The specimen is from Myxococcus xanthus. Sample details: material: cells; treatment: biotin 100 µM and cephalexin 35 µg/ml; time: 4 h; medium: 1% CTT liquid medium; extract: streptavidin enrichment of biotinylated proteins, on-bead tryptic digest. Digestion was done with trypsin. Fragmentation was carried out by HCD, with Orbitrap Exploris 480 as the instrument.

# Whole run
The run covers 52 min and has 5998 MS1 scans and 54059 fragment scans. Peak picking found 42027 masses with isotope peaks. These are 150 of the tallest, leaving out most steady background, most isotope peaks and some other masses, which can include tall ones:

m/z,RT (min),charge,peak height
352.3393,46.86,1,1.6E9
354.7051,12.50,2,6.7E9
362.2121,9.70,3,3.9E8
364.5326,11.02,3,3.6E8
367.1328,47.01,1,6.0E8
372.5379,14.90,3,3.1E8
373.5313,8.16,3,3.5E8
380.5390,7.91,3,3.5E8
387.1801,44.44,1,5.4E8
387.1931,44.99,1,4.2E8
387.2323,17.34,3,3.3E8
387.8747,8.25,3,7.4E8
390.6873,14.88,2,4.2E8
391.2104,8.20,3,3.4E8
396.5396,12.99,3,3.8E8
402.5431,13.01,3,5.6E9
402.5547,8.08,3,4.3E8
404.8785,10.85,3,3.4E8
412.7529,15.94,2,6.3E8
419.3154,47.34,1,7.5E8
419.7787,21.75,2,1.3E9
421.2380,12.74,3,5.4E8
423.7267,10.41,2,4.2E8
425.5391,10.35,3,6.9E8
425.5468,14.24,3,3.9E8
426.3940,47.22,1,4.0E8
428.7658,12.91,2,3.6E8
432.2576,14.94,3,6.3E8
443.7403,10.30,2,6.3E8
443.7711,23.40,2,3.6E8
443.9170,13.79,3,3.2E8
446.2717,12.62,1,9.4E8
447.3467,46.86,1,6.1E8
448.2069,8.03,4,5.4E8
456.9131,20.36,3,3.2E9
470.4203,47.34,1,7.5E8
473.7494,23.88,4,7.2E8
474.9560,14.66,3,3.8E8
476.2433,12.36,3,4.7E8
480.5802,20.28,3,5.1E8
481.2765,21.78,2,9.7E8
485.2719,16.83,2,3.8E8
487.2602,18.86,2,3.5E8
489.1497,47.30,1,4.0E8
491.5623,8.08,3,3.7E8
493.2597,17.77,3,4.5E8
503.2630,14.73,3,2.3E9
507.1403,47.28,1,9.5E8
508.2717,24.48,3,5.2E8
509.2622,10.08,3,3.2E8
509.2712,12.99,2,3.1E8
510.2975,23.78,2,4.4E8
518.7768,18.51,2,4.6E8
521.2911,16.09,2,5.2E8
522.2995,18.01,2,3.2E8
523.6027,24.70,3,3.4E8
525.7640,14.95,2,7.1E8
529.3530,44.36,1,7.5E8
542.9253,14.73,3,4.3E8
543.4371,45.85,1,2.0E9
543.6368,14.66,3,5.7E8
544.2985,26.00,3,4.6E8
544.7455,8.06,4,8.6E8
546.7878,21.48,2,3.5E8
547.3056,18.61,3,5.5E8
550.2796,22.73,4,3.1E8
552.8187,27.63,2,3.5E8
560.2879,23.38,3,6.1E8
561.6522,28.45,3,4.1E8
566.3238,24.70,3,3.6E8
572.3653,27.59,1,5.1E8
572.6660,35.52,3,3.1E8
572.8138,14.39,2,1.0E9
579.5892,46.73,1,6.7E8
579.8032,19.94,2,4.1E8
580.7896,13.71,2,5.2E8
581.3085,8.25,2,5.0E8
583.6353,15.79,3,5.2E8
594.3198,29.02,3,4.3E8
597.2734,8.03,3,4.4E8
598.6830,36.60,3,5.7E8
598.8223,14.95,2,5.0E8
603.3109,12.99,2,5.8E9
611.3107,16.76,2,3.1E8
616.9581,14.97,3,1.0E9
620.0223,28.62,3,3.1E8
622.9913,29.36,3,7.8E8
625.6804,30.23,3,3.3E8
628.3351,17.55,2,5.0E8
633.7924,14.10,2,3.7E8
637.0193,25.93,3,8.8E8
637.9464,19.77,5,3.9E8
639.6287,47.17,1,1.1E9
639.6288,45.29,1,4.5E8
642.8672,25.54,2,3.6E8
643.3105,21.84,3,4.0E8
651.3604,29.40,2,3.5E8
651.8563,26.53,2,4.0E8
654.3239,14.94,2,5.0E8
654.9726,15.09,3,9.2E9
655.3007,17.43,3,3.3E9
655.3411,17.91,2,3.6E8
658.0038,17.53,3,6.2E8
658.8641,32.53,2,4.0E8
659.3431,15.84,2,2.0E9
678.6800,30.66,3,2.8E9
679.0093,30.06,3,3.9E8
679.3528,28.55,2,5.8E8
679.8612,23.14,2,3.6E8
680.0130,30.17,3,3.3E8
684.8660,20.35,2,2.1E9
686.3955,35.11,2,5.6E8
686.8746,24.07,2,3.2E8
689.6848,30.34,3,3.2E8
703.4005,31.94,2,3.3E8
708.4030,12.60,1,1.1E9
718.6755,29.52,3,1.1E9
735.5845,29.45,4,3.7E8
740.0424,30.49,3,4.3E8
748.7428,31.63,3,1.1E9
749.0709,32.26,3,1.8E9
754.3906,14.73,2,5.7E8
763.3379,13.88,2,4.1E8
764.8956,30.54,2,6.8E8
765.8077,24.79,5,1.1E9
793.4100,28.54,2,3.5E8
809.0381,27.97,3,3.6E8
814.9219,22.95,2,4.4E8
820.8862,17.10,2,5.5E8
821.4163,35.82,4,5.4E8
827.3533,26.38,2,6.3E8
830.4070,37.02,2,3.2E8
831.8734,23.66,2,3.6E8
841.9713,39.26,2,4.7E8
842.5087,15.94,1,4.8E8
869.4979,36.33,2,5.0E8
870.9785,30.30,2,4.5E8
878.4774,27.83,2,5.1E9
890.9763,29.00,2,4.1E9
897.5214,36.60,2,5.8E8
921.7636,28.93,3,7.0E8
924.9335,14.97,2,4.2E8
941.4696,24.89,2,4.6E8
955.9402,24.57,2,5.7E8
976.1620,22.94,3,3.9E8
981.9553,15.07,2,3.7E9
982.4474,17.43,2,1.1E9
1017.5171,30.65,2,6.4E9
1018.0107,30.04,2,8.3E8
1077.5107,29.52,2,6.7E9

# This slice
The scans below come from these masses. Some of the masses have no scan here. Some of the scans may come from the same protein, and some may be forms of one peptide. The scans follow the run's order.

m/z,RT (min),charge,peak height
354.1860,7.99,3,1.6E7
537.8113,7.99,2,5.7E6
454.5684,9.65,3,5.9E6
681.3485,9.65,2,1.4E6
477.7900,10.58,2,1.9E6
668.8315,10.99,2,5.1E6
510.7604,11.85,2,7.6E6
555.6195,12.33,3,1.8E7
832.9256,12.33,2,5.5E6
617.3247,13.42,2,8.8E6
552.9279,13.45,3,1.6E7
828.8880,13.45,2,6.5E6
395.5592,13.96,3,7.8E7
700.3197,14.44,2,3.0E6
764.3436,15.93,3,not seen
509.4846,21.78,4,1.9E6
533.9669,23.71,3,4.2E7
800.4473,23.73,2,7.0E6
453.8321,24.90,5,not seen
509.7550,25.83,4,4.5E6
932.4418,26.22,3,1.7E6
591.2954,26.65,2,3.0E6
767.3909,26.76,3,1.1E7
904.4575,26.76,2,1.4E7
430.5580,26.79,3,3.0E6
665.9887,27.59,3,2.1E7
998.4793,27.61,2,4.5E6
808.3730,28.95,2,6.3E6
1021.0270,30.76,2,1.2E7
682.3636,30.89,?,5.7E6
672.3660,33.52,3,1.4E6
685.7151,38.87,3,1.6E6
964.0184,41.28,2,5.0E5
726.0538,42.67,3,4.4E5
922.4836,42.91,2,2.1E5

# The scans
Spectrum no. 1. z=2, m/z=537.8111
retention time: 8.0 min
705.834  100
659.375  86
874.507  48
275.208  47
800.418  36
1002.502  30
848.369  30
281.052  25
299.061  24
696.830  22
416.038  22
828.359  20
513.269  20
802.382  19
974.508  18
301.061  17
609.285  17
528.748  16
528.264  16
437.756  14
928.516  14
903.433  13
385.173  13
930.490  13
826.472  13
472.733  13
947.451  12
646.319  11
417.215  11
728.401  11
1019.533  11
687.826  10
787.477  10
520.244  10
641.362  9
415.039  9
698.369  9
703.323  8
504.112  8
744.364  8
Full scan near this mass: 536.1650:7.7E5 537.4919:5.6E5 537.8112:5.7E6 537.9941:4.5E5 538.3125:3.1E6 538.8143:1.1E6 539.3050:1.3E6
Assigned peaks:
m/z 275.208: y2 +KK
m/z 659.375: y6
m/z 787.477: y7 +K
m/z 874.507: y8 +S
m/z 437.756: y8^2+
m/z 800.418: b8
m/z 928.516: b9 +K
m/z 641.362: y6-H2O
m/z 385.173: PTAD internal
m/z 513.269: PTADK internal
Matches:
* SLSKPTADKK (0.99)

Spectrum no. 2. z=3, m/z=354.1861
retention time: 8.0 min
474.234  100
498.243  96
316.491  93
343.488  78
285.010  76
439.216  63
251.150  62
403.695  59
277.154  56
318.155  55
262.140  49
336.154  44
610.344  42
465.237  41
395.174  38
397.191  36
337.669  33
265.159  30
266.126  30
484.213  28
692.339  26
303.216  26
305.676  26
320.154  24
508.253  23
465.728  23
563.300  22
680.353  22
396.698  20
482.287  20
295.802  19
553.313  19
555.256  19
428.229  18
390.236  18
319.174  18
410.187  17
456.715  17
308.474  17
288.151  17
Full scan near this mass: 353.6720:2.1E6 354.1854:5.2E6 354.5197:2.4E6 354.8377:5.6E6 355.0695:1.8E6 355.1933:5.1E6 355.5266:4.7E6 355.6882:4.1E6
Assigned peaks:
m/z 262.140: y2 +DK
m/z 390.236: y3 +K
m/z 277.154: y4^2+ +Y
m/z 474.234: y7^2+ +HQE
m/z 316.491: y7^3+
m/z 251.150: b2 +LH
m/z 508.253: b4 +QE
m/z 396.698: y6-H2O^2+
m/z 397.191: y6-NH3^2+
Matches:
* LHQEYKDK (0.99)

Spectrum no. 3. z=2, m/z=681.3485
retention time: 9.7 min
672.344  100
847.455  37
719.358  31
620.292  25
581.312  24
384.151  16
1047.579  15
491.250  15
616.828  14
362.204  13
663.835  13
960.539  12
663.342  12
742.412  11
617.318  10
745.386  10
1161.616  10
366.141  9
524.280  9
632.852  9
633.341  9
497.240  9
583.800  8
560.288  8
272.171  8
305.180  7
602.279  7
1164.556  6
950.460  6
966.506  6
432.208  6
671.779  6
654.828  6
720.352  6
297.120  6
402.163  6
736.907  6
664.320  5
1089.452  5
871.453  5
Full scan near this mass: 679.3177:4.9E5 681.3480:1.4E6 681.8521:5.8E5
Assigned peaks:
m/z 305.180: y3 +TGK
m/z 362.204: y4 +G
m/z 491.250: y5 +E
m/z 620.292: y6 +E
m/z 719.358: y7 +V
m/z 847.455: y8 +K
m/z 960.539: y9 +L
m/z 1047.579: y10 +S
m/z 1161.616: y11 +N
m/z 581.312: y11^2+
m/z 616.828: y12^2+ +A
m/z 402.163: b4
m/z 742.412: b7 +LKV
m/z 871.453: b8 +E
m/z 602.279: y6-H2O
m/z 297.120: b3-H2O
m/z 384.151: b4-H2O
m/z 497.240: b5-H2O
m/z 672.344: precursor-H2O^2+
Matches:
* EANSLKVEEGTGK (0.99)

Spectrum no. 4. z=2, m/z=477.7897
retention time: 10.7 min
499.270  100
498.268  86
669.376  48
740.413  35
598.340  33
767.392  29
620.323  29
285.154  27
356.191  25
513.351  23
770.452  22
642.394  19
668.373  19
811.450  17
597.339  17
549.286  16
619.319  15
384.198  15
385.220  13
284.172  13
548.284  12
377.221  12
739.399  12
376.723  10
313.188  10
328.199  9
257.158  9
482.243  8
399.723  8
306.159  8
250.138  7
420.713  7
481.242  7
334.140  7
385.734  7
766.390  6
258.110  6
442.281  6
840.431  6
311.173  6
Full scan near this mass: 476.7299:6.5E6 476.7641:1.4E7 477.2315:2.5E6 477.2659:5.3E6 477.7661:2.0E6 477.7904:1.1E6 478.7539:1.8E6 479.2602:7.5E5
Assigned peaks:
m/z 513.351: y4
m/z 642.394: y5 +E
m/z 770.452: y6 +Q
m/z 385.734: y6^2+
m/z 313.188: b3 +ALQ
m/z 376.723: y6-H2O^2+
Matches:
* ALQEPLRK (0.90)
Likely also present: GEFAYTHK (2+), giving y2 284.172, b3 334.140, y3 385.220, y4 548.284, y5 619.319, y6 766.390

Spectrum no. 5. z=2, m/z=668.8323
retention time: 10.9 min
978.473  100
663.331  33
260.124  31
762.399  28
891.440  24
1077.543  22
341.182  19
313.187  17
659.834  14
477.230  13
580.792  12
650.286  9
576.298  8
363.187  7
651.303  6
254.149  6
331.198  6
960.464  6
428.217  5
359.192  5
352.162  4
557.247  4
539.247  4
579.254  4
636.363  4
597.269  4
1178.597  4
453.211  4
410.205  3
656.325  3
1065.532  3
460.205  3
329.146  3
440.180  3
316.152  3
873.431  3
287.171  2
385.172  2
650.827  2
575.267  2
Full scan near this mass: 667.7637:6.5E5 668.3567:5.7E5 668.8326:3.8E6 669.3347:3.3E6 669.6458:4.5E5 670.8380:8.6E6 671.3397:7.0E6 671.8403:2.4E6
Assigned peaks:
m/z 363.187: y3 +SEK
m/z 477.230: y4 +N
m/z 576.298: y5 +V
m/z 663.331: y6 +S
m/z 762.399: y7 +V
m/z 891.440: y8 +E
m/z 978.473: y9 +S
m/z 1077.543: y10 +V
m/z 1178.597: y11 +T
m/z 260.124: b3 +TGT
m/z 359.192: b4 +V
m/z 575.267: b6 +SE
m/z 460.205: y4-NH3
m/z 873.431: y8-H2O
m/z 960.464: y9-H2O
m/z 580.792: y11-H2O^2+
m/z 341.182: b4-H2O
m/z 428.217: b5-H2O
m/z 656.325: b7-H2O
m/z 331.198: a4
m/z 659.834: precursor-H2O^2+
m/z 316.152: VSE internal
Matches:
* TGTVSEVSVNSEK (0.99)

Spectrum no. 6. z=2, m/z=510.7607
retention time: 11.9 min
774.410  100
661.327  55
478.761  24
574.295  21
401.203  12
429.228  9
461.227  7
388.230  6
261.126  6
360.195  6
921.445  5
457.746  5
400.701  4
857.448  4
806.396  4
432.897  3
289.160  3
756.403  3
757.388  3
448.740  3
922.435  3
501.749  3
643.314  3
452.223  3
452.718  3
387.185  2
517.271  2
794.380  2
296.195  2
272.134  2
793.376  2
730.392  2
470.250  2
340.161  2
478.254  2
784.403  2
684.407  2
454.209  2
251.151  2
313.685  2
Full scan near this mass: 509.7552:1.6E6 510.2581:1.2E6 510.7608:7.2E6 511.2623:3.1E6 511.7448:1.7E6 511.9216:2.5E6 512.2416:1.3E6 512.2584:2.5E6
Assigned peaks:
m/z 289.160: y2 +NR
m/z 388.230: y3 +V
m/z 517.271: y4 +E
m/z 574.295: y5 +G
m/z 921.445: y8 +TM[Oxidation]V
m/z 461.227: y8^2+
m/z 272.134: y2-NH3
m/z 756.403: y7-CH4SO
m/z 857.448: y8-CH4SO
m/z 429.228: y8-CH4SO^2+
m/z 452.223: y8-H2O^2+
m/z 452.718: y8-NH3^2+
m/z 478.761: precursor-CH4SO^2+
m/z 501.749: precursor-H2O^2+
Matches:
* VTM[Oxidation]VGEVNR (0.55)
* VM[Oxidation]TVGEVNR (0.45)

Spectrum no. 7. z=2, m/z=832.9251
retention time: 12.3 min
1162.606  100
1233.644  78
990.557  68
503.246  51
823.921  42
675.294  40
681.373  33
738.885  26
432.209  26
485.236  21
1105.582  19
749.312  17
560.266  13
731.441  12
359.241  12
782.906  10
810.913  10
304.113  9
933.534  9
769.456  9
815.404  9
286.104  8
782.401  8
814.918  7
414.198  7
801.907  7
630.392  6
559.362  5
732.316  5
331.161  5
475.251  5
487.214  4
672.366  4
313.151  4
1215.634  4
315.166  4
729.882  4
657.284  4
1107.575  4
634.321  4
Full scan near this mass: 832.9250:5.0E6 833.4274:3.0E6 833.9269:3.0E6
Assigned peaks:
m/z 359.241: y3 +LAR
m/z 630.392: y6 +ATV
m/z 731.441: y7 +T
m/z 933.534: y9 +TT
m/z 990.557: y10 +G
m/z 1105.582: y11 +D
m/z 1162.606: y12 +G
m/z 1233.644: y13 +A
m/z 681.373: y14^2+ +K
m/z 738.885: y15^2+ +D
m/z 782.401: y16^2+ +S
m/z 304.113: b3 +TSD
m/z 432.209: b4 +K
m/z 503.246: b5 +A
m/z 560.266: b6 +G
m/z 675.294: b7 +D
m/z 732.316: b8 +G
m/z 1215.634: y13-H2O
m/z 672.366: y14-H2O^2+
m/z 729.882: y15-H2O^2+
m/z 286.104: b3-H2O
m/z 414.198: b4-H2O
m/z 485.236: b5-H2O
m/z 657.284: b7-H2O
m/z 475.251: a5
m/z 823.921: precursor-H2O^2+
m/z 313.151: SDK-H2O internal
m/z 315.166: DKA internal
m/z 331.161: SDK internal
m/z 782.906: y16^2+ 13C
Matches:
* TSDKAGDGTTTATVLAR (0.99)

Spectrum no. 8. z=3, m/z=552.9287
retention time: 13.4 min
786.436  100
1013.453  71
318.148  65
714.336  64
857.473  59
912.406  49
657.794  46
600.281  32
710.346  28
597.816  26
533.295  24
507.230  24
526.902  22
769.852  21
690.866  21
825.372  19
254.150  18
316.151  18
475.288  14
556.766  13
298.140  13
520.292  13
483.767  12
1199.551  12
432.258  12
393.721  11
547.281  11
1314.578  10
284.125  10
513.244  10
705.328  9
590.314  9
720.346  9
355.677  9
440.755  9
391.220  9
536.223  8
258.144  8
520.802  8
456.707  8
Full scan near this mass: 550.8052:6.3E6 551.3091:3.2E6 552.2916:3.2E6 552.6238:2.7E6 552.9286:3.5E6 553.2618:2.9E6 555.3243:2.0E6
Assigned peaks:
m/z 432.258: y3 +REK
m/z 547.281: y4 +D
m/z 710.346: y5 +Y
m/z 355.677: y5^2+
m/z 825.372: y6 +D
m/z 912.406: y7 +S
m/z 456.707: y7^2+
m/z 1013.453: y8 +T
m/z 507.230: y8^2+
m/z 556.766: y9^2+ +V
m/z 1199.551: y10 +S
m/z 600.281: y10^2+
m/z 1314.578: y11 +D
m/z 657.794: y11^2+
m/z 714.336: y12^2+ +I
m/z 258.144: y2-H2O
m/z 705.328: y12-H2O^2+
m/z 769.852: y13-NH3^2+
m/z 298.140: IDS-H2O internal
m/z 316.151: IDS internal
Matches:
* TQIDSVTSDYDREK (0.99)

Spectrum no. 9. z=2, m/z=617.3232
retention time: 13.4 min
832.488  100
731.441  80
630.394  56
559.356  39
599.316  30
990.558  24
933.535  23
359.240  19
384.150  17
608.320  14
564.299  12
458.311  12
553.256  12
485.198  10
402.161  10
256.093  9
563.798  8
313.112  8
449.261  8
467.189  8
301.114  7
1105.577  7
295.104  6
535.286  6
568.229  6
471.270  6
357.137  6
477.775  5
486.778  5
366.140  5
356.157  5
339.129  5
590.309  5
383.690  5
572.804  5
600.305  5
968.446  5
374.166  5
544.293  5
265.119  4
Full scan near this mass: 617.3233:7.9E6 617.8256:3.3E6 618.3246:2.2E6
Against scan 7, this peptide measures about 431.20 Da lighter. The peaks in common include scan 7's y3, y6, y7, y9, y10 and y11. Moved by the same mass: that scan's b8 to 301.114 (b4 here).
Assigned peaks:
m/z 359.240: y3 +LAR
m/z 458.311: y4 +V
m/z 559.356: y5 +T
m/z 630.394: y6 +A
m/z 731.441: y7 +T
m/z 832.488: y8 +T
m/z 933.535: y9 +T
m/z 990.558: y10 +G
m/z 1105.577: y11 +D
m/z 301.114: b4
m/z 402.161: b5 +T
m/z 486.778: y10-H2O^2+
m/z 544.293: y11-H2O^2+
m/z 572.804: y12-H2O^2+
m/z 384.150: b5-H2O
m/z 485.198: b6-H2O
m/z 374.166: a5
m/z 608.320: precursor-H2O^2+
Matches:
* AGDGTTTATVLAR (0.99)

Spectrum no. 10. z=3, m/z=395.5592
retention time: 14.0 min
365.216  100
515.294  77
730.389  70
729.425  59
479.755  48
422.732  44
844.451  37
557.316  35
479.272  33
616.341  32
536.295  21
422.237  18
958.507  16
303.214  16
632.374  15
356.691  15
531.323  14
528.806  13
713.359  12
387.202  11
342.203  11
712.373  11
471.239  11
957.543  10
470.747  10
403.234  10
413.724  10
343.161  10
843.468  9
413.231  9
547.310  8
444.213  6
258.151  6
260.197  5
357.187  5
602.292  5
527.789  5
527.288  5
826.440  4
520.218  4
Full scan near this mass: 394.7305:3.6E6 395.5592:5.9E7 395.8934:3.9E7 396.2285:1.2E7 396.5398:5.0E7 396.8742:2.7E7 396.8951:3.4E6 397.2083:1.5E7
Assigned peaks:
m/z 403.234: y3 +VER
m/z 531.323: y4 +K
m/z 632.374: y5 +T
m/z 729.425: y6 +P
m/z 365.216: y6^2+
m/z 844.451: y7 +D
m/z 422.732: y7^2+
m/z 957.543: y8 +I
m/z 479.272: y8^2+
m/z 528.806: y9^2+ +V
m/z 557.316: y10^2+ +G
m/z 826.440: y7-H2O
m/z 413.724: y7-H2O^2+
Matches:
* AGVIDPTKVER (0.99)
Likely also present: IIDINTPDRK (3+), giving y2 303.214, b3 342.203, y4 515.294, y5 616.341, y7 843.468

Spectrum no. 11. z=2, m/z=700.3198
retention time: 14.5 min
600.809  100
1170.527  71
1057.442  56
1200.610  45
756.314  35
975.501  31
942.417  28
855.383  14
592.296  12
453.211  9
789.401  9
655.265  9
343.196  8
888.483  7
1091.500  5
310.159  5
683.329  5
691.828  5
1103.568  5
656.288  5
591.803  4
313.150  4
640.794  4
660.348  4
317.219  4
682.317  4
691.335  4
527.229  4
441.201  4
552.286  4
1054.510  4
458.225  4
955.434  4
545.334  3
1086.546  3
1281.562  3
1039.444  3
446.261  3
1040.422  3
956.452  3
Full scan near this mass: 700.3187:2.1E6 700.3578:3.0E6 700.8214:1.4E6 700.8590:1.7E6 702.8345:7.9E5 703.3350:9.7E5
Compared with scan 8, the neutral mass is about 257.14 Da lighter. Moved by the same mass: scan 8's y5 to 453.211 (y3 here), y7 to 655.265 (y5 here), y8 to 756.314 (y6 here), y10 to 942.417 (y8 here), y11 to 1057.442 (y9 here).
Assigned peaks:
m/z 453.211: y3 +YDR
m/z 655.265: y5 +SD
m/z 756.314: y6 +T
m/z 855.383: y7 +V
m/z 942.417: y8 +S
m/z 1057.442: y9 +D
m/z 1170.527: y10 +I
m/z 343.196: b3 +TQI
m/z 458.225: b4 +D
m/z 1040.422: y9-NH3
m/z 1281.562: y11-NH3
m/z 640.794: y11-H2O^2+
m/z 441.201: b4-NH3
Matches:
* TQIDSVTSDYDR (0.99)
Likely also present: AQPQSVEDVEAVK (2+), giving y3 317.219, y4 446.261, y7 789.401, y9 975.501, y11 1200.610

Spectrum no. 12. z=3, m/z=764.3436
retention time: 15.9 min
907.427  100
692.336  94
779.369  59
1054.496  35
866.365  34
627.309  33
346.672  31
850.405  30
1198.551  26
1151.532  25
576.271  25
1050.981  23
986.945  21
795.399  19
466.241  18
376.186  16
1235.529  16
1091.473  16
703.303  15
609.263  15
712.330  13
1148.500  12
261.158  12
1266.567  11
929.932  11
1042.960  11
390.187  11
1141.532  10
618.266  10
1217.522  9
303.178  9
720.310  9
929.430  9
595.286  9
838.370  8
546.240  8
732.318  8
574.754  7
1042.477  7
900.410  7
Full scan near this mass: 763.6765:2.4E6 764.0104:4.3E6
Assigned peaks: no ion series assigned
Matches: not identified

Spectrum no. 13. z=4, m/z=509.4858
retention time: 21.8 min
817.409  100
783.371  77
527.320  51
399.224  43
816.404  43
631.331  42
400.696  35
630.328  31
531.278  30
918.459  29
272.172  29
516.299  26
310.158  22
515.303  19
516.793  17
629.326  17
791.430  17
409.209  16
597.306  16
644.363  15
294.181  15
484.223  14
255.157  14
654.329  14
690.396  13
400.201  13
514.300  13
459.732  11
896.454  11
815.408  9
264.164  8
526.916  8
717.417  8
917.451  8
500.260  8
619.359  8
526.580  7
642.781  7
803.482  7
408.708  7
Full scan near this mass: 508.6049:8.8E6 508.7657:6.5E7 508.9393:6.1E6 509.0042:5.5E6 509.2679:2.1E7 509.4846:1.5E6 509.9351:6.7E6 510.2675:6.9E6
Assigned peaks:
m/z 294.181: y2 +FK
m/z 409.209: y3 +D
m/z 526.580: y14^3+
m/z 526.916: y14^3+ 13C
Matches:
* VWGDPHVDESDGGKFDFK (0.60)

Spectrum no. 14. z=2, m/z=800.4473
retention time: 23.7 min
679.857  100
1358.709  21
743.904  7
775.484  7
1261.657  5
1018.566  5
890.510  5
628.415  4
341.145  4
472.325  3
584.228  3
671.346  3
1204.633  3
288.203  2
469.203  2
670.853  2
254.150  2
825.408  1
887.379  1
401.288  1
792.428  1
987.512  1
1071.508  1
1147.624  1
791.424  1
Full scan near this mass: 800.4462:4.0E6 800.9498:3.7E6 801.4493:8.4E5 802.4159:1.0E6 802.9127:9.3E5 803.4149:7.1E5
Assigned peaks:
m/z 288.203: y2 +IR
m/z 401.288: y3 +I
m/z 472.325: y4 +A
m/z 628.415: y6 +GV
m/z 775.484: y7 +F
m/z 890.510: y8 +D
m/z 1018.566: y9 +Q
m/z 1204.633: y11 +GE
m/z 1261.657: y12 +G
m/z 1358.709: y13 +P
m/z 679.857: y13^2+
m/z 743.904: y14^2+ +K
m/z 825.408: b8
m/z 670.853: y13-H2O^2+
m/z 671.346: y13-NH3^2+
m/z 341.145: PGGE internal
m/z 469.203: PGGEQ internal
m/z 584.228: PGGEQD internal
Matches:
* LKPGGEQDFGVAIIR (0.99)

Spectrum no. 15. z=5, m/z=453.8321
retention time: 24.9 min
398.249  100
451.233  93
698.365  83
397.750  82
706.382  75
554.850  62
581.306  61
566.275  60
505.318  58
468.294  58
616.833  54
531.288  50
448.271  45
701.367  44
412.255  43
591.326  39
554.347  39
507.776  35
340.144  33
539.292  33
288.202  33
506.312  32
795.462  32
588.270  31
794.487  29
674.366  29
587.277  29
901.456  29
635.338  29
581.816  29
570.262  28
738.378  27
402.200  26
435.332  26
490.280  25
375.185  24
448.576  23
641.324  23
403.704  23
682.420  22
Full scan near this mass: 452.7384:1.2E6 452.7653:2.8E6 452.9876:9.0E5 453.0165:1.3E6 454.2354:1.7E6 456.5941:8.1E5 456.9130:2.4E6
Assigned peaks:
m/z 412.255: y4
m/z 901.456: y8
m/z 451.233: y8^2+
m/z 507.776: y9^2+ +L
m/z 581.306: y10^2+ +F
m/z 616.833: y11^2+ +A
m/z 698.365: y12^2+ +Y
m/z 531.288: y14^3+ +PV
m/z 402.200: b4
m/z 587.277: b6 +GQ
m/z 570.262: b6-NH3
Matches:
* TKGDGQSPVYAFLSQHHPAPK (0.90)

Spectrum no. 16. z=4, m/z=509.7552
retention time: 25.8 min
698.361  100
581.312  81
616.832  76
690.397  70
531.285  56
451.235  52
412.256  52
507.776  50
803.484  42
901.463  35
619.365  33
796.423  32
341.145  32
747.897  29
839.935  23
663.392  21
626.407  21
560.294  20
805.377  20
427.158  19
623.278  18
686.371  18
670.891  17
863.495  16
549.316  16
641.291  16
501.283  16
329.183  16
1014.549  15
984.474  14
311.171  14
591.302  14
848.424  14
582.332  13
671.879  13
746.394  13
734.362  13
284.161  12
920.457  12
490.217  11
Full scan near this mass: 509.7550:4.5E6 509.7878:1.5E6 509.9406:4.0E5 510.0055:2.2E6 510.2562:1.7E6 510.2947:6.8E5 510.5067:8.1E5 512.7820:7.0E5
Against scan 15, the neutral mass is about 229.13 Da lighter. The peaks in common include that scan's y4, y8, y8^2+, y9^2+, y10^2+, y11^2+, y12^2+ and y14^3+.
Assigned peaks:
m/z 412.256: y4
m/z 549.316: y5 +H
m/z 686.371: y6 +H
m/z 901.463: y8 +SQ
m/z 451.235: y8^2+
m/z 1014.549: y9 +L
m/z 507.776: y9^2+
m/z 581.312: y10^2+ +F
m/z 616.832: y11^2+ +A
m/z 698.361: y12^2+ +Y
m/z 747.897: y13^2+ +V
m/z 796.423: y14^2+ +P
m/z 531.285: y14^3+
m/z 839.935: y15^2+ +S
m/z 560.294: y15^3+
m/z 641.291: b7
m/z 427.158: b5-H2O
m/z 623.278: b7-H2O
m/z 284.161: SPV internal
m/z 311.171: LSQ-H2O internal
m/z 329.183: LSQ internal
m/z 490.217: SQHH internal
Matches:
* GDGQSPVYAFLSQHHPAPK (0.99)

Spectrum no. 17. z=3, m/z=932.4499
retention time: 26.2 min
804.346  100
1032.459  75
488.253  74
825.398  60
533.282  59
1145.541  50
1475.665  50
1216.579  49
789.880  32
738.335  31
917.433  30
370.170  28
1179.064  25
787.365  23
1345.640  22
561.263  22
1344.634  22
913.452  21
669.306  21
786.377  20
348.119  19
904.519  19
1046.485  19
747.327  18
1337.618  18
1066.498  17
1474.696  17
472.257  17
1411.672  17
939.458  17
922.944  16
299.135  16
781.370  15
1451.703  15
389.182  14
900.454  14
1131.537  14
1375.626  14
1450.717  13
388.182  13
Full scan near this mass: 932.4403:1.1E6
Assigned peaks:
m/z 561.263: y5
m/z 747.327: y7 +AD
m/z 804.346: y8 +G
m/z 917.433: y9 +I
m/z 1032.459: y10 +D
m/z 1145.541: y11 +I
m/z 1216.579: y12 +A
m/z 1344.634: y13 +Q
m/z 1131.537: y22^2+
m/z 533.282: b5
m/z 1337.618: b13
m/z 669.306: b13^2+
m/z 789.880: b15^2+ +LQ
m/z 825.398: b16^2+ +A
m/z 939.458: b18^2+ +ID
m/z 781.370: b15-NH3^2+
m/z 1345.640: y13 13C
Matches:
* FRGATPPGSTYSDLQAIDIGADAEEGR via the M+1 peak (0.90)

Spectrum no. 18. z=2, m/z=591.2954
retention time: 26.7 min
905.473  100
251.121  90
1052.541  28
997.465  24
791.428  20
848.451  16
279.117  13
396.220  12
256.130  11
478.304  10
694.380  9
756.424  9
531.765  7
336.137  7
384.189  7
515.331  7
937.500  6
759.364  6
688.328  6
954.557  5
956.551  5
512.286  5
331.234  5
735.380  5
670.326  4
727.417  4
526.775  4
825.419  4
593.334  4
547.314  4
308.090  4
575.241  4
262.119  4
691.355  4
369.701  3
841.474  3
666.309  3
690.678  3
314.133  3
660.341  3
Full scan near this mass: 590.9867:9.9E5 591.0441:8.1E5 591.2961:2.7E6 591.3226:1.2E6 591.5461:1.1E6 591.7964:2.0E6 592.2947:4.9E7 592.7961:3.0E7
Assigned peaks:
m/z 547.314: y5
m/z 694.380: y6 +F
m/z 825.419: y7 +M
m/z 997.465: y9 +GD
Matches:
* ALGDMFGTLEK (0.90)
Likely also present: MFGGPTDFLAK (2+), giving b2 279.117, y3 331.234, b3 336.137, y4 478.304, y7 791.428, y8 848.451, y9 905.473, y10 1052.541

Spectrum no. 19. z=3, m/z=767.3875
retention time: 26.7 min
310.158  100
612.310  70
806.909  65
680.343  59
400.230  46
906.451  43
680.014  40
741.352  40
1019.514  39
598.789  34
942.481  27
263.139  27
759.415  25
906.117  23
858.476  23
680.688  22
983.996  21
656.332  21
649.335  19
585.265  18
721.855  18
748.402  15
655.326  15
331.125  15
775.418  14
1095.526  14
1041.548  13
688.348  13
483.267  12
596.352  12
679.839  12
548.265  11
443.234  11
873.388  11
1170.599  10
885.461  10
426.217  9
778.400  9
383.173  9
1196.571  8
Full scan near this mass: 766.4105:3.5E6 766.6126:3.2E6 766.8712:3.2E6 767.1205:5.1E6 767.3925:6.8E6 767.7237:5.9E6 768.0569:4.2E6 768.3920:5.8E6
Assigned peaks:
m/z 649.335: y5
m/z 748.402: y6 +V
m/z 885.461: y7 +H
m/z 443.234: y7^2+
m/z 942.481: y8 +G
m/z 1041.548: y9 +V
m/z 1170.599: y10 +E
m/z 721.855: y13^2+ +SNA
m/z 778.400: y14^2+ +L
m/z 806.909: y15^2+ +G
m/z 983.996: y16^2+ +K[Biotin]
m/z 656.332: y16^3+
m/z 1019.514: y17^2+ +A
m/z 680.014: y17^3+
m/z 263.139: b2 +YV
m/z 688.348: b4 +AK[Biotin]
m/z 679.839: b11^2+
m/z 612.310: y11-H2O^2+
m/z 680.343: y17^3+ 13C
Matches:
* YVAK[Biotin]GLSNAEVGHVMTLER (0.90)

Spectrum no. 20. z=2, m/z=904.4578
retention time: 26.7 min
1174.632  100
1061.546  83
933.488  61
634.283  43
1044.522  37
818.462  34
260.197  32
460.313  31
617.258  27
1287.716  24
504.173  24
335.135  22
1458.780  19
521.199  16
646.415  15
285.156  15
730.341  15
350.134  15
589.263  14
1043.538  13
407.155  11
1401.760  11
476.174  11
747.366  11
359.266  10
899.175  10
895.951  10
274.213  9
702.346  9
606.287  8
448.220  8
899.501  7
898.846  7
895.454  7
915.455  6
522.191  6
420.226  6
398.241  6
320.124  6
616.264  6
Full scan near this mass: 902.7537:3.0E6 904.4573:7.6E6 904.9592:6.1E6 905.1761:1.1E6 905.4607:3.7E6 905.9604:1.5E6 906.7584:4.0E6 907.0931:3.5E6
Assigned peaks:
m/z 260.197: y2 +IK
m/z 359.266: y3 +V
m/z 460.313: y4 +T
m/z 646.415: y6 +SV
m/z 818.462: y8 +GD
m/z 933.488: y9 +D
m/z 1061.546: y10 +Q
m/z 1174.632: y11 +L
m/z 1287.716: y12 +L
m/z 1401.760: y13 +N
m/z 1458.780: y14 +G
m/z 350.134: b3 +DAY
m/z 407.155: b4 +G
m/z 521.199: b5 +N
m/z 634.283: b6 +L
m/z 747.366: b7 +L
m/z 1043.538: y10-H2O
m/z 1044.522: y10-NH3
m/z 504.173: b5-NH3
m/z 617.258: b6-NH3
m/z 730.341: b7-NH3
m/z 606.287: a6
m/z 895.454: precursor-H2O^2+
m/z 895.951: precursor-NH3^2+
m/z 285.156: GNL internal
m/z 335.135: YGN internal
m/z 398.241: GNLL internal
m/z 448.220: YGNL internal
Matches:
* DAYGNLLQDGDSVTVIK (0.99)

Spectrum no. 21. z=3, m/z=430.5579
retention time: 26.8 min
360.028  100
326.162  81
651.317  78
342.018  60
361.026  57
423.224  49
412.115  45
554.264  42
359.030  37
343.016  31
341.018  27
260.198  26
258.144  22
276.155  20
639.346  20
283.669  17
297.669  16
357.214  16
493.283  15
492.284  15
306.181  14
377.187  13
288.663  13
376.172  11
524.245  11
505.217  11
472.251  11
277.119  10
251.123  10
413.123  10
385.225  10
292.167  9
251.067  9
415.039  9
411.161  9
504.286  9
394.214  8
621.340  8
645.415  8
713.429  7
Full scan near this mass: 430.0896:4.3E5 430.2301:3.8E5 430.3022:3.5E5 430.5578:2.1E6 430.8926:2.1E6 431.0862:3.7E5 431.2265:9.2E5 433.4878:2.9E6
Assigned peaks:
m/z 276.155: y2 +EK
m/z 423.224: y3 +F
m/z 554.264: y4 +M
m/z 651.317: y5 +P
m/z 326.162: y5^2+
m/z 292.167: b2 +YK
m/z 492.284: b4 +VT
m/z 639.346: b5 +F
m/z 258.144: y2-H2O
m/z 621.340: b5-H2O
Matches:
* YKVTFPMFEK (0.99)
Likely also present: SHADLAPYIDHTLLKPEAR (5+), giving b4 411.161, y4 472.251, b5 524.245, y6 713.429

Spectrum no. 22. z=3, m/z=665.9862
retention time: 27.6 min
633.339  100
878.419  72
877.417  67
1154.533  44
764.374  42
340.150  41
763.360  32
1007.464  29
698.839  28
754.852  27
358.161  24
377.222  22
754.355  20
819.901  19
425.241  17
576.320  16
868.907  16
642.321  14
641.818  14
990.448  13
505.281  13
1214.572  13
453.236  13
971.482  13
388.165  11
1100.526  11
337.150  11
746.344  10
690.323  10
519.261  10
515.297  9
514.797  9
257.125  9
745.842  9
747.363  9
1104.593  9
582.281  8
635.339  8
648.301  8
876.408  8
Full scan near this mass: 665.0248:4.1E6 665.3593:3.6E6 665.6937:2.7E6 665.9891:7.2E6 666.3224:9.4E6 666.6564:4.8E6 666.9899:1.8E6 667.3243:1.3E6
Assigned peaks:
m/z 377.222: y3 +MVK
m/z 505.281: y4 +Q
m/z 576.320: y5 +A
m/z 633.339: y6 +G
m/z 764.374: y7 +M
m/z 878.419: y8 +N
m/z 1007.464: y9 +E
m/z 1154.533: y10 +F
m/z 641.818: y11^2+ +K
m/z 698.839: y12^2+ +N
m/z 763.360: y13^2+ +E
m/z 819.901: y14^2+ +L
m/z 877.417: y15^2+ +D
m/z 358.161: b3 +EID
m/z 746.344: b13^2+
m/z 990.448: y9-NH3
m/z 690.323: y12-NH3^2+
m/z 754.355: y13-H2O^2+
m/z 754.852: y13-NH3^2+
m/z 868.907: y15-NH3^2+
m/z 340.150: b3-H2O
m/z 453.236: b4-H2O
m/z 582.281: b5-H2O
m/z 971.482: b8-H2O
m/z 1100.526: b9-H2O
m/z 1214.572: b10-H2O
m/z 257.125: GAQ internal
m/z 388.165: MGAQ internal
m/z 642.321: y11^2+ 13C
Matches:
* EIDLENKFENMGAQMVK (0.99)

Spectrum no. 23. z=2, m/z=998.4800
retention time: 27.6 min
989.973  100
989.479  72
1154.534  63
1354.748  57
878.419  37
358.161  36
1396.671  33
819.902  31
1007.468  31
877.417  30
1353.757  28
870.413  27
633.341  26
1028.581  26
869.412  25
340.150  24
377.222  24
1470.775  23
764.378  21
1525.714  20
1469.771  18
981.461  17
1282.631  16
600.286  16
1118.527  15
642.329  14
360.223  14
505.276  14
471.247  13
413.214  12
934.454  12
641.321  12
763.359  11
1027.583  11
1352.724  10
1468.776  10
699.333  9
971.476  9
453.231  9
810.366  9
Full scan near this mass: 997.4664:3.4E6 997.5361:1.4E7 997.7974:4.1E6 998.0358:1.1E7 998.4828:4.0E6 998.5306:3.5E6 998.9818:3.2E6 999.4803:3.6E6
The same neutral mass as scan 22, at another charge and at about the same time. Shared peaks include that scan's y6, y7, y8, y9, y10, y13^2+, y14^2+ and y15^2+.
Assigned peaks:
m/z 377.222: y3 +MVK
m/z 505.276: y4 +Q
m/z 633.341: y6 +GA
m/z 764.378: y7 +M
m/z 878.419: y8 +N
m/z 1007.468: y9 +E
m/z 1154.534: y10 +F
m/z 1282.631: y11 +K
m/z 1396.671: y12 +N
m/z 1525.714: y13 +E
m/z 763.359: y13^2+
m/z 819.902: y14^2+ +L
m/z 877.417: y15^2+ +D
m/z 358.161: b3 +EID
m/z 471.247: b4 +L
m/z 600.286: b5 +E
m/z 1118.527: b9
m/z 810.366: b14^2+
m/z 340.150: b3-H2O
m/z 453.231: b4-H2O
m/z 971.476: b8-H2O
m/z 989.973: precursor-NH3^2+
Matches:
* EIDLENKFENMGAQMVK (0.99)

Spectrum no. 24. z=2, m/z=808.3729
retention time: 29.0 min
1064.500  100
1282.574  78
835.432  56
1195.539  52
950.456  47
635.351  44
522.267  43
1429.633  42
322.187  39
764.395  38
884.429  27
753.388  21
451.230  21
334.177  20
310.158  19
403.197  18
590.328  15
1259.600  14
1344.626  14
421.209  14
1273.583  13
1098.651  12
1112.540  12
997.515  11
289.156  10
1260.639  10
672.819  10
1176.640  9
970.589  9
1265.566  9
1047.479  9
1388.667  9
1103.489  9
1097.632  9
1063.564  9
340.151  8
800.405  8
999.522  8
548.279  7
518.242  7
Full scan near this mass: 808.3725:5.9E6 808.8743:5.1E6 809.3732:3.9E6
Assigned peaks:
m/z 322.187: y2 +FR
m/z 451.230: y3 +E
m/z 522.267: y4 +A
m/z 635.351: y5 +I
m/z 764.395: y6 +E
m/z 835.432: y7 +A
m/z 950.456: y8 +D
m/z 1064.500: y9 +N
m/z 1195.539: y10 +M
m/z 1282.574: y11 +S
m/z 1429.633: y12 +F
m/z 334.177: b3 +SVF
m/z 421.209: b4 +S
m/z 1047.479: y9-NH3
m/z 403.197: b4-H2O
Matches:
* SVFSMNDAEIAEFR (0.99)
Likely also present: EVEFDIMYGTGISR (2+), giving y6 590.328, y7 753.388, y8 884.429, y9 997.515, y10 1112.540

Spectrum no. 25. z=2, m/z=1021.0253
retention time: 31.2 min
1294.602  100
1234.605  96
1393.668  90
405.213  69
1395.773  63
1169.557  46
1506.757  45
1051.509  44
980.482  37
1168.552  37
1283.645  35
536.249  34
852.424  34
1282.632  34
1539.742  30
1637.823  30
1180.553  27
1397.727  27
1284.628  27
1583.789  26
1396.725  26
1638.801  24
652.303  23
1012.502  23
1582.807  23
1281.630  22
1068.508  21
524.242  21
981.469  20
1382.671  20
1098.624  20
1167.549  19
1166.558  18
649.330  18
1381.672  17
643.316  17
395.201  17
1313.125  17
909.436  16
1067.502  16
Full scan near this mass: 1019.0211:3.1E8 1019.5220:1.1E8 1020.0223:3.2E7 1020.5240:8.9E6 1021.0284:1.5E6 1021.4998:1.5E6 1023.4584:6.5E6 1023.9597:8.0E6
Assigned peaks: no ion series assigned
Matches: no confident match

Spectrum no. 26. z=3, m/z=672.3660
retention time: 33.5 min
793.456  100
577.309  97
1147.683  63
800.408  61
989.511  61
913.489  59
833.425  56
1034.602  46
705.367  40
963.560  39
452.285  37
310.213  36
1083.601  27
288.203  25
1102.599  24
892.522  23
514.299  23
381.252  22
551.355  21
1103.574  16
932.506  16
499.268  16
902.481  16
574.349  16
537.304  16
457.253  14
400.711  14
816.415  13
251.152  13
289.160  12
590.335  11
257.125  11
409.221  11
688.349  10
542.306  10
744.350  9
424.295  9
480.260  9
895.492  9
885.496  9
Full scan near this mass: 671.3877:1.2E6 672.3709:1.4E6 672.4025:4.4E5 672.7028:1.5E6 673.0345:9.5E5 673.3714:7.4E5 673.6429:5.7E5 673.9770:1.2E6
Assigned peaks:
m/z 409.221: y3 +SFR
m/z 480.260: y4 +A
m/z 577.309: y5 +P
m/z 289.160: y5^2+
m/z 705.367: y6 +Q
m/z 833.425: y7 +Q
m/z 932.506: y8 +V
m/z 989.511: y9 +G
m/z 1102.599: y10 +I
m/z 251.152: b2 +LH
m/z 499.268: b4 +FT
m/z 800.408: b7 +PGF
m/z 400.711: b7^2+
m/z 913.489: b8 +I
m/z 457.253: b8^2+
m/z 1083.601: b10 +IG
m/z 542.306: b10^2+
m/z 688.349: y6-NH3
m/z 816.415: y7-NH3
m/z 895.492: b8-H2O
m/z 885.496: a8
m/z 257.125: QQ internal
Matches:
* LHFTPGFIIGVQQPASFR (0.70)
* LHFTPGFILGVQQPASFR (0.30)

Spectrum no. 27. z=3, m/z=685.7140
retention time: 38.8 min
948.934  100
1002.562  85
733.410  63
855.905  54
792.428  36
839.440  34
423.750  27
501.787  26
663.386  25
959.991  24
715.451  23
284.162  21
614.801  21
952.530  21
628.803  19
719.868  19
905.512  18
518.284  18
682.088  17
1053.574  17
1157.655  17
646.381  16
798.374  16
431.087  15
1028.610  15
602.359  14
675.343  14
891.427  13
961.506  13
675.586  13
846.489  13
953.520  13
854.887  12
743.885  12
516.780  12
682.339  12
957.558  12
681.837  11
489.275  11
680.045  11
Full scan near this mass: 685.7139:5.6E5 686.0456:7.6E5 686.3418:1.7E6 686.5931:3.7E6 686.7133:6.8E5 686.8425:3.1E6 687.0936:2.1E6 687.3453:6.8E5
Assigned peaks:
m/z 663.386: y5
m/z 792.428: y6 +E
m/z 905.512: y7 +L
m/z 1002.562: y8 +P
m/z 501.787: y8^2+
m/z 839.440: b7
m/z 952.530: b8 +L
m/z 1053.574: b9 +T
m/z 518.284: b9-H2O^2+
m/z 680.045: precursor-NH3^3+
m/z 489.275: FEVL internal
Matches:
* KLENPWALTPLEFEVLR (0.90)

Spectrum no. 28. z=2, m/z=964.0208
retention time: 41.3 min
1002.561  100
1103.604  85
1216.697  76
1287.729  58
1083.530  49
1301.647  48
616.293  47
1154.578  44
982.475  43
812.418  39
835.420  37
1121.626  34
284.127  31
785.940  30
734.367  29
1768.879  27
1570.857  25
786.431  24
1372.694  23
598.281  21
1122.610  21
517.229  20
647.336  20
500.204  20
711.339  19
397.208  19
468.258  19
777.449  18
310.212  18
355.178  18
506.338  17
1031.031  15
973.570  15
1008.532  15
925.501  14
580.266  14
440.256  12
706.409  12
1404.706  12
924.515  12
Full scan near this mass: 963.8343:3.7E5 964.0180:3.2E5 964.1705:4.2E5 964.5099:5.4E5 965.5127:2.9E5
Assigned peaks:
m/z 1002.561: y8
m/z 1103.604: y9 +T
m/z 1216.697: y10 +L
m/z 1287.729: y11 +A
m/z 1570.857: y13 +PW
m/z 785.940: y13^2+
m/z 711.339: b6
m/z 355.178: PWA internal
m/z 468.258: PWAL internal
Matches:
* LENPWALTPLEFEVLR (0.90)
Likely also present: QSTEAVPVPVLPDALAFATFTSGSTGTPK (3+), giving b6 616.293, y7 647.336, y8 734.367, b8 812.418, y9 835.420, b10 1008.532, y11 1083.530, b11 1121.626, y18 1768.879

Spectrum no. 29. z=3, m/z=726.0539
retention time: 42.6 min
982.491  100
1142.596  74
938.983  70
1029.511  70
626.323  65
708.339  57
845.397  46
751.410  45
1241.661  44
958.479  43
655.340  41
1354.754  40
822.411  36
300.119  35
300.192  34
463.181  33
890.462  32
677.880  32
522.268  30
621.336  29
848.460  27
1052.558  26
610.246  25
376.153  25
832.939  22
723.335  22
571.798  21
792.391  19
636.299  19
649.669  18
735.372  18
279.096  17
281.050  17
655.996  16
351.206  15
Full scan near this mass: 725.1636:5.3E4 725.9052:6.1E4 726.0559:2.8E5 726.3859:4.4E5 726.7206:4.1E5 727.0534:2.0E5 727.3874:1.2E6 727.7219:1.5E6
Assigned peaks:
m/z 351.206: y3 +FGK
m/z 522.268: y5 +GN
m/z 708.339: y7 +AD
m/z 845.397: y8 +H
m/z 958.479: y9 +L
m/z 1029.511: y10 +A
m/z 1142.596: y11 +L
m/z 571.798: y11^2+
m/z 1241.661: y12 +V
m/z 621.336: y12^2+
m/z 1354.754: y13 +L
m/z 677.880: y13^2+
m/z 751.410: y14^2+ +F
m/z 832.939: y15^2+ +Y
m/z 890.462: y16^2+ +D
m/z 938.983: y17^2+ +P
m/z 626.323: y17^3+
m/z 982.491: y18^2+ +S
m/z 655.340: y18^3+
m/z 300.192: b3 +LVS
m/z 822.411: b7
m/z 279.096: DY internal
m/z 300.119: SPD internal
m/z 376.153: PDY internal
m/z 463.181: SPDY internal
m/z 735.372: PDYFLV internal
Matches:
* LVSPDYFLVLALHADGNFGK (0.99)

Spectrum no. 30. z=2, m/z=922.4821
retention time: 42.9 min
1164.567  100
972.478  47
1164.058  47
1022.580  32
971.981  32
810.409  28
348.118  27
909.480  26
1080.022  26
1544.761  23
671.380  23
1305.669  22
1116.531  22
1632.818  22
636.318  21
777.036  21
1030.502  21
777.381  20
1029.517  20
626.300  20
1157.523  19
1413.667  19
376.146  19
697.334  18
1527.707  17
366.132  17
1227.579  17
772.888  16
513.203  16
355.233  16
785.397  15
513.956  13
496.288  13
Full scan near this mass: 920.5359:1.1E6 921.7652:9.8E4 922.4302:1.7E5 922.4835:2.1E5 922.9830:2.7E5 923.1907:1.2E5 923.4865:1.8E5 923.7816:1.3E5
Against scan 29, the neutral mass is about 332.19 Da lighter. Shifted by that mass: that scan's y7 to 376.146 (y4 here), y8 to 513.203 (y5 here), y9 to 626.300 (y6 here), y10 to 697.334 (y7 here), y11 to 810.409 (y8 here).
Assigned peaks:
m/z 376.146: y4
m/z 513.203: y5 +H
m/z 626.300: y6 +L
m/z 697.334: y7 +A
m/z 810.409: y8 +L
m/z 909.480: y9 +V
m/z 1022.580: y10 +L
m/z 1544.761: y14
m/z 772.888: y14^2+
Matches:
* LVSPDYFLVLALHADGN (0.99)

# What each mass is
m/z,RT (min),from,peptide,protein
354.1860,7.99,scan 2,LHQEYKDK,Glutathione peroxidase (Q1D9R4)
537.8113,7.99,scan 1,SLSKPTADKK,groEL1
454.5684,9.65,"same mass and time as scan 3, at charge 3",EANSLKVEEGTGK,DUF1521 domain-containing protein (A0AAE6FYN2)
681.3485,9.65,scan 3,EANSLKVEEGTGK,DUF1521 domain-containing protein (A0AAE6FYN2)
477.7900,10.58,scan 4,ALQEPLRK,groEL1
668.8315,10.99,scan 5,TGTVSEVSVNSEK,GTPase (A0AAE6KUQ0)
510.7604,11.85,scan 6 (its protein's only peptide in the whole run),VTM[Oxidation]VGEVNR (uncertain),"Sugar ABC transporter substrate-binding protein (A0A4Y6CMW7), if the peptide is right (rests on one peptide)"
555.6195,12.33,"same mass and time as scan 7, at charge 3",TSDKAGDGTTTATVLAR,groEL1
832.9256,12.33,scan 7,TSDKAGDGTTTATVLAR,groEL1
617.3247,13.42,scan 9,AGDGTTTATVLAR,groEL1
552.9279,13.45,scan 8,TQIDSVTSDYDREK,groEL1
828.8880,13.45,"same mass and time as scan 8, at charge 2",TQIDSVTSDYDREK,groEL1
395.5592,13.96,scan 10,AGVIDPTKVER,groEL1
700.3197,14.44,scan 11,TQIDSVTSDYDR,groEL1
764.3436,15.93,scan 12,unknown,-
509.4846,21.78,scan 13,VWGDPHVDESDGGKFDFK (uncertain),"DUF1521 domain-containing protein (A0AAE6FYN2), if the peptide is right"
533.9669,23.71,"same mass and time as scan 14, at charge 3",LKPGGEQDFGVAIIR,groEL1
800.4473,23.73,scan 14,LKPGGEQDFGVAIIR,groEL1
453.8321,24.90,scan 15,TKGDGQSPVYAFLSQHHPAPK,Glutathione peroxidase (Q1D9R4)
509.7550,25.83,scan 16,GDGQSPVYAFLSQHHPAPK,Glutathione peroxidase (Q1D9R4)
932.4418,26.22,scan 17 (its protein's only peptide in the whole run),FRGATPPGSTYSDLQAIDIGADAEEGR via the M+1 peak,Cytochrome-c oxidase (A0A7Y4MVB6) (rests on one peptide)
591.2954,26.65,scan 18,ALGDMFGTLEK,DUF1521 domain-containing protein (A0AAE6FYN2)
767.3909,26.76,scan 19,YVAK[Biotin]GLSNAEVGHVMTLER,"DNA-binding response regulator, LuxR family (Q1D626)"
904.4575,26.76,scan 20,DAYGNLLQDGDSVTVIK,Protein YjdM (A0AAE6G503)
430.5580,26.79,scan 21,YKVTFPMFEK,Glutathione peroxidase (Q1D9R4)
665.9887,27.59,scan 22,EIDLENKFENMGAQMVK,groEL1
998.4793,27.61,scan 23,EIDLENKFENMGAQMVK,groEL1
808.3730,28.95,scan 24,SVFSMNDAEIAEFR,lolD
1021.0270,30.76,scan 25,unknown,-
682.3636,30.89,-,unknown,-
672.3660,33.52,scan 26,LHFTPGFIIGVQQPASFR (I or L uncertain),Uncharacterized protein (A0A7Y4MRJ1)
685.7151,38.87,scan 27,KLENPWALTPLEFEVLR,"DNA-binding response regulator, LuxR family (Q1D626)"
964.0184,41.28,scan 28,LENPWALTPLEFEVLR,"DNA-binding response regulator, LuxR family (Q1D626)"
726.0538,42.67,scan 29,LVSPDYFLVLALHADGNFGK,GTPase (A0AAE6KUQ0)
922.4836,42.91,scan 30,LVSPDYFLVLALHADGN,GTPase (A0AAE6KUQ0)

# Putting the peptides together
- Scans 1, 4, 7, 8, 9, 10, 11, 14, 22 and 23: 9 peptides of Chaperonin GroEL 1 (groEL1, Q1D3Y5). These scans cover residues 59-75, 81-97, 133-142, 351-364, 429-443, 445-452 and 490-500 of its 547 residues.
- Scans 2, 15, 16 and 21: 4 peptides of Glutathione peroxidase (MXAN_2389, Q1D9R4). These scans cover residues 86-93, 124-133 and 136-156 of its 196 residues.
- Scans 3 and 18: 2 peptides of DUF1521 domain-containing protein (BHS09_11795, A0AAE6FYN2). These scans cover residues 95-107 and 362-372 of its 388 residues. Scan 13 may belong here too.
- Scans 5, 29 and 30: 3 peptides of GTPase (BHS09_28870, A0AAE6KUQ0). These scans cover residues 66-78 and 85-104 of its 120 residues.
- Scans 19, 27 and 28: 3 peptides of DNA-binding response regulator, LuxR family (MXAN_3711, Q1D626). These scans cover residues 154-189 of its 223 residues.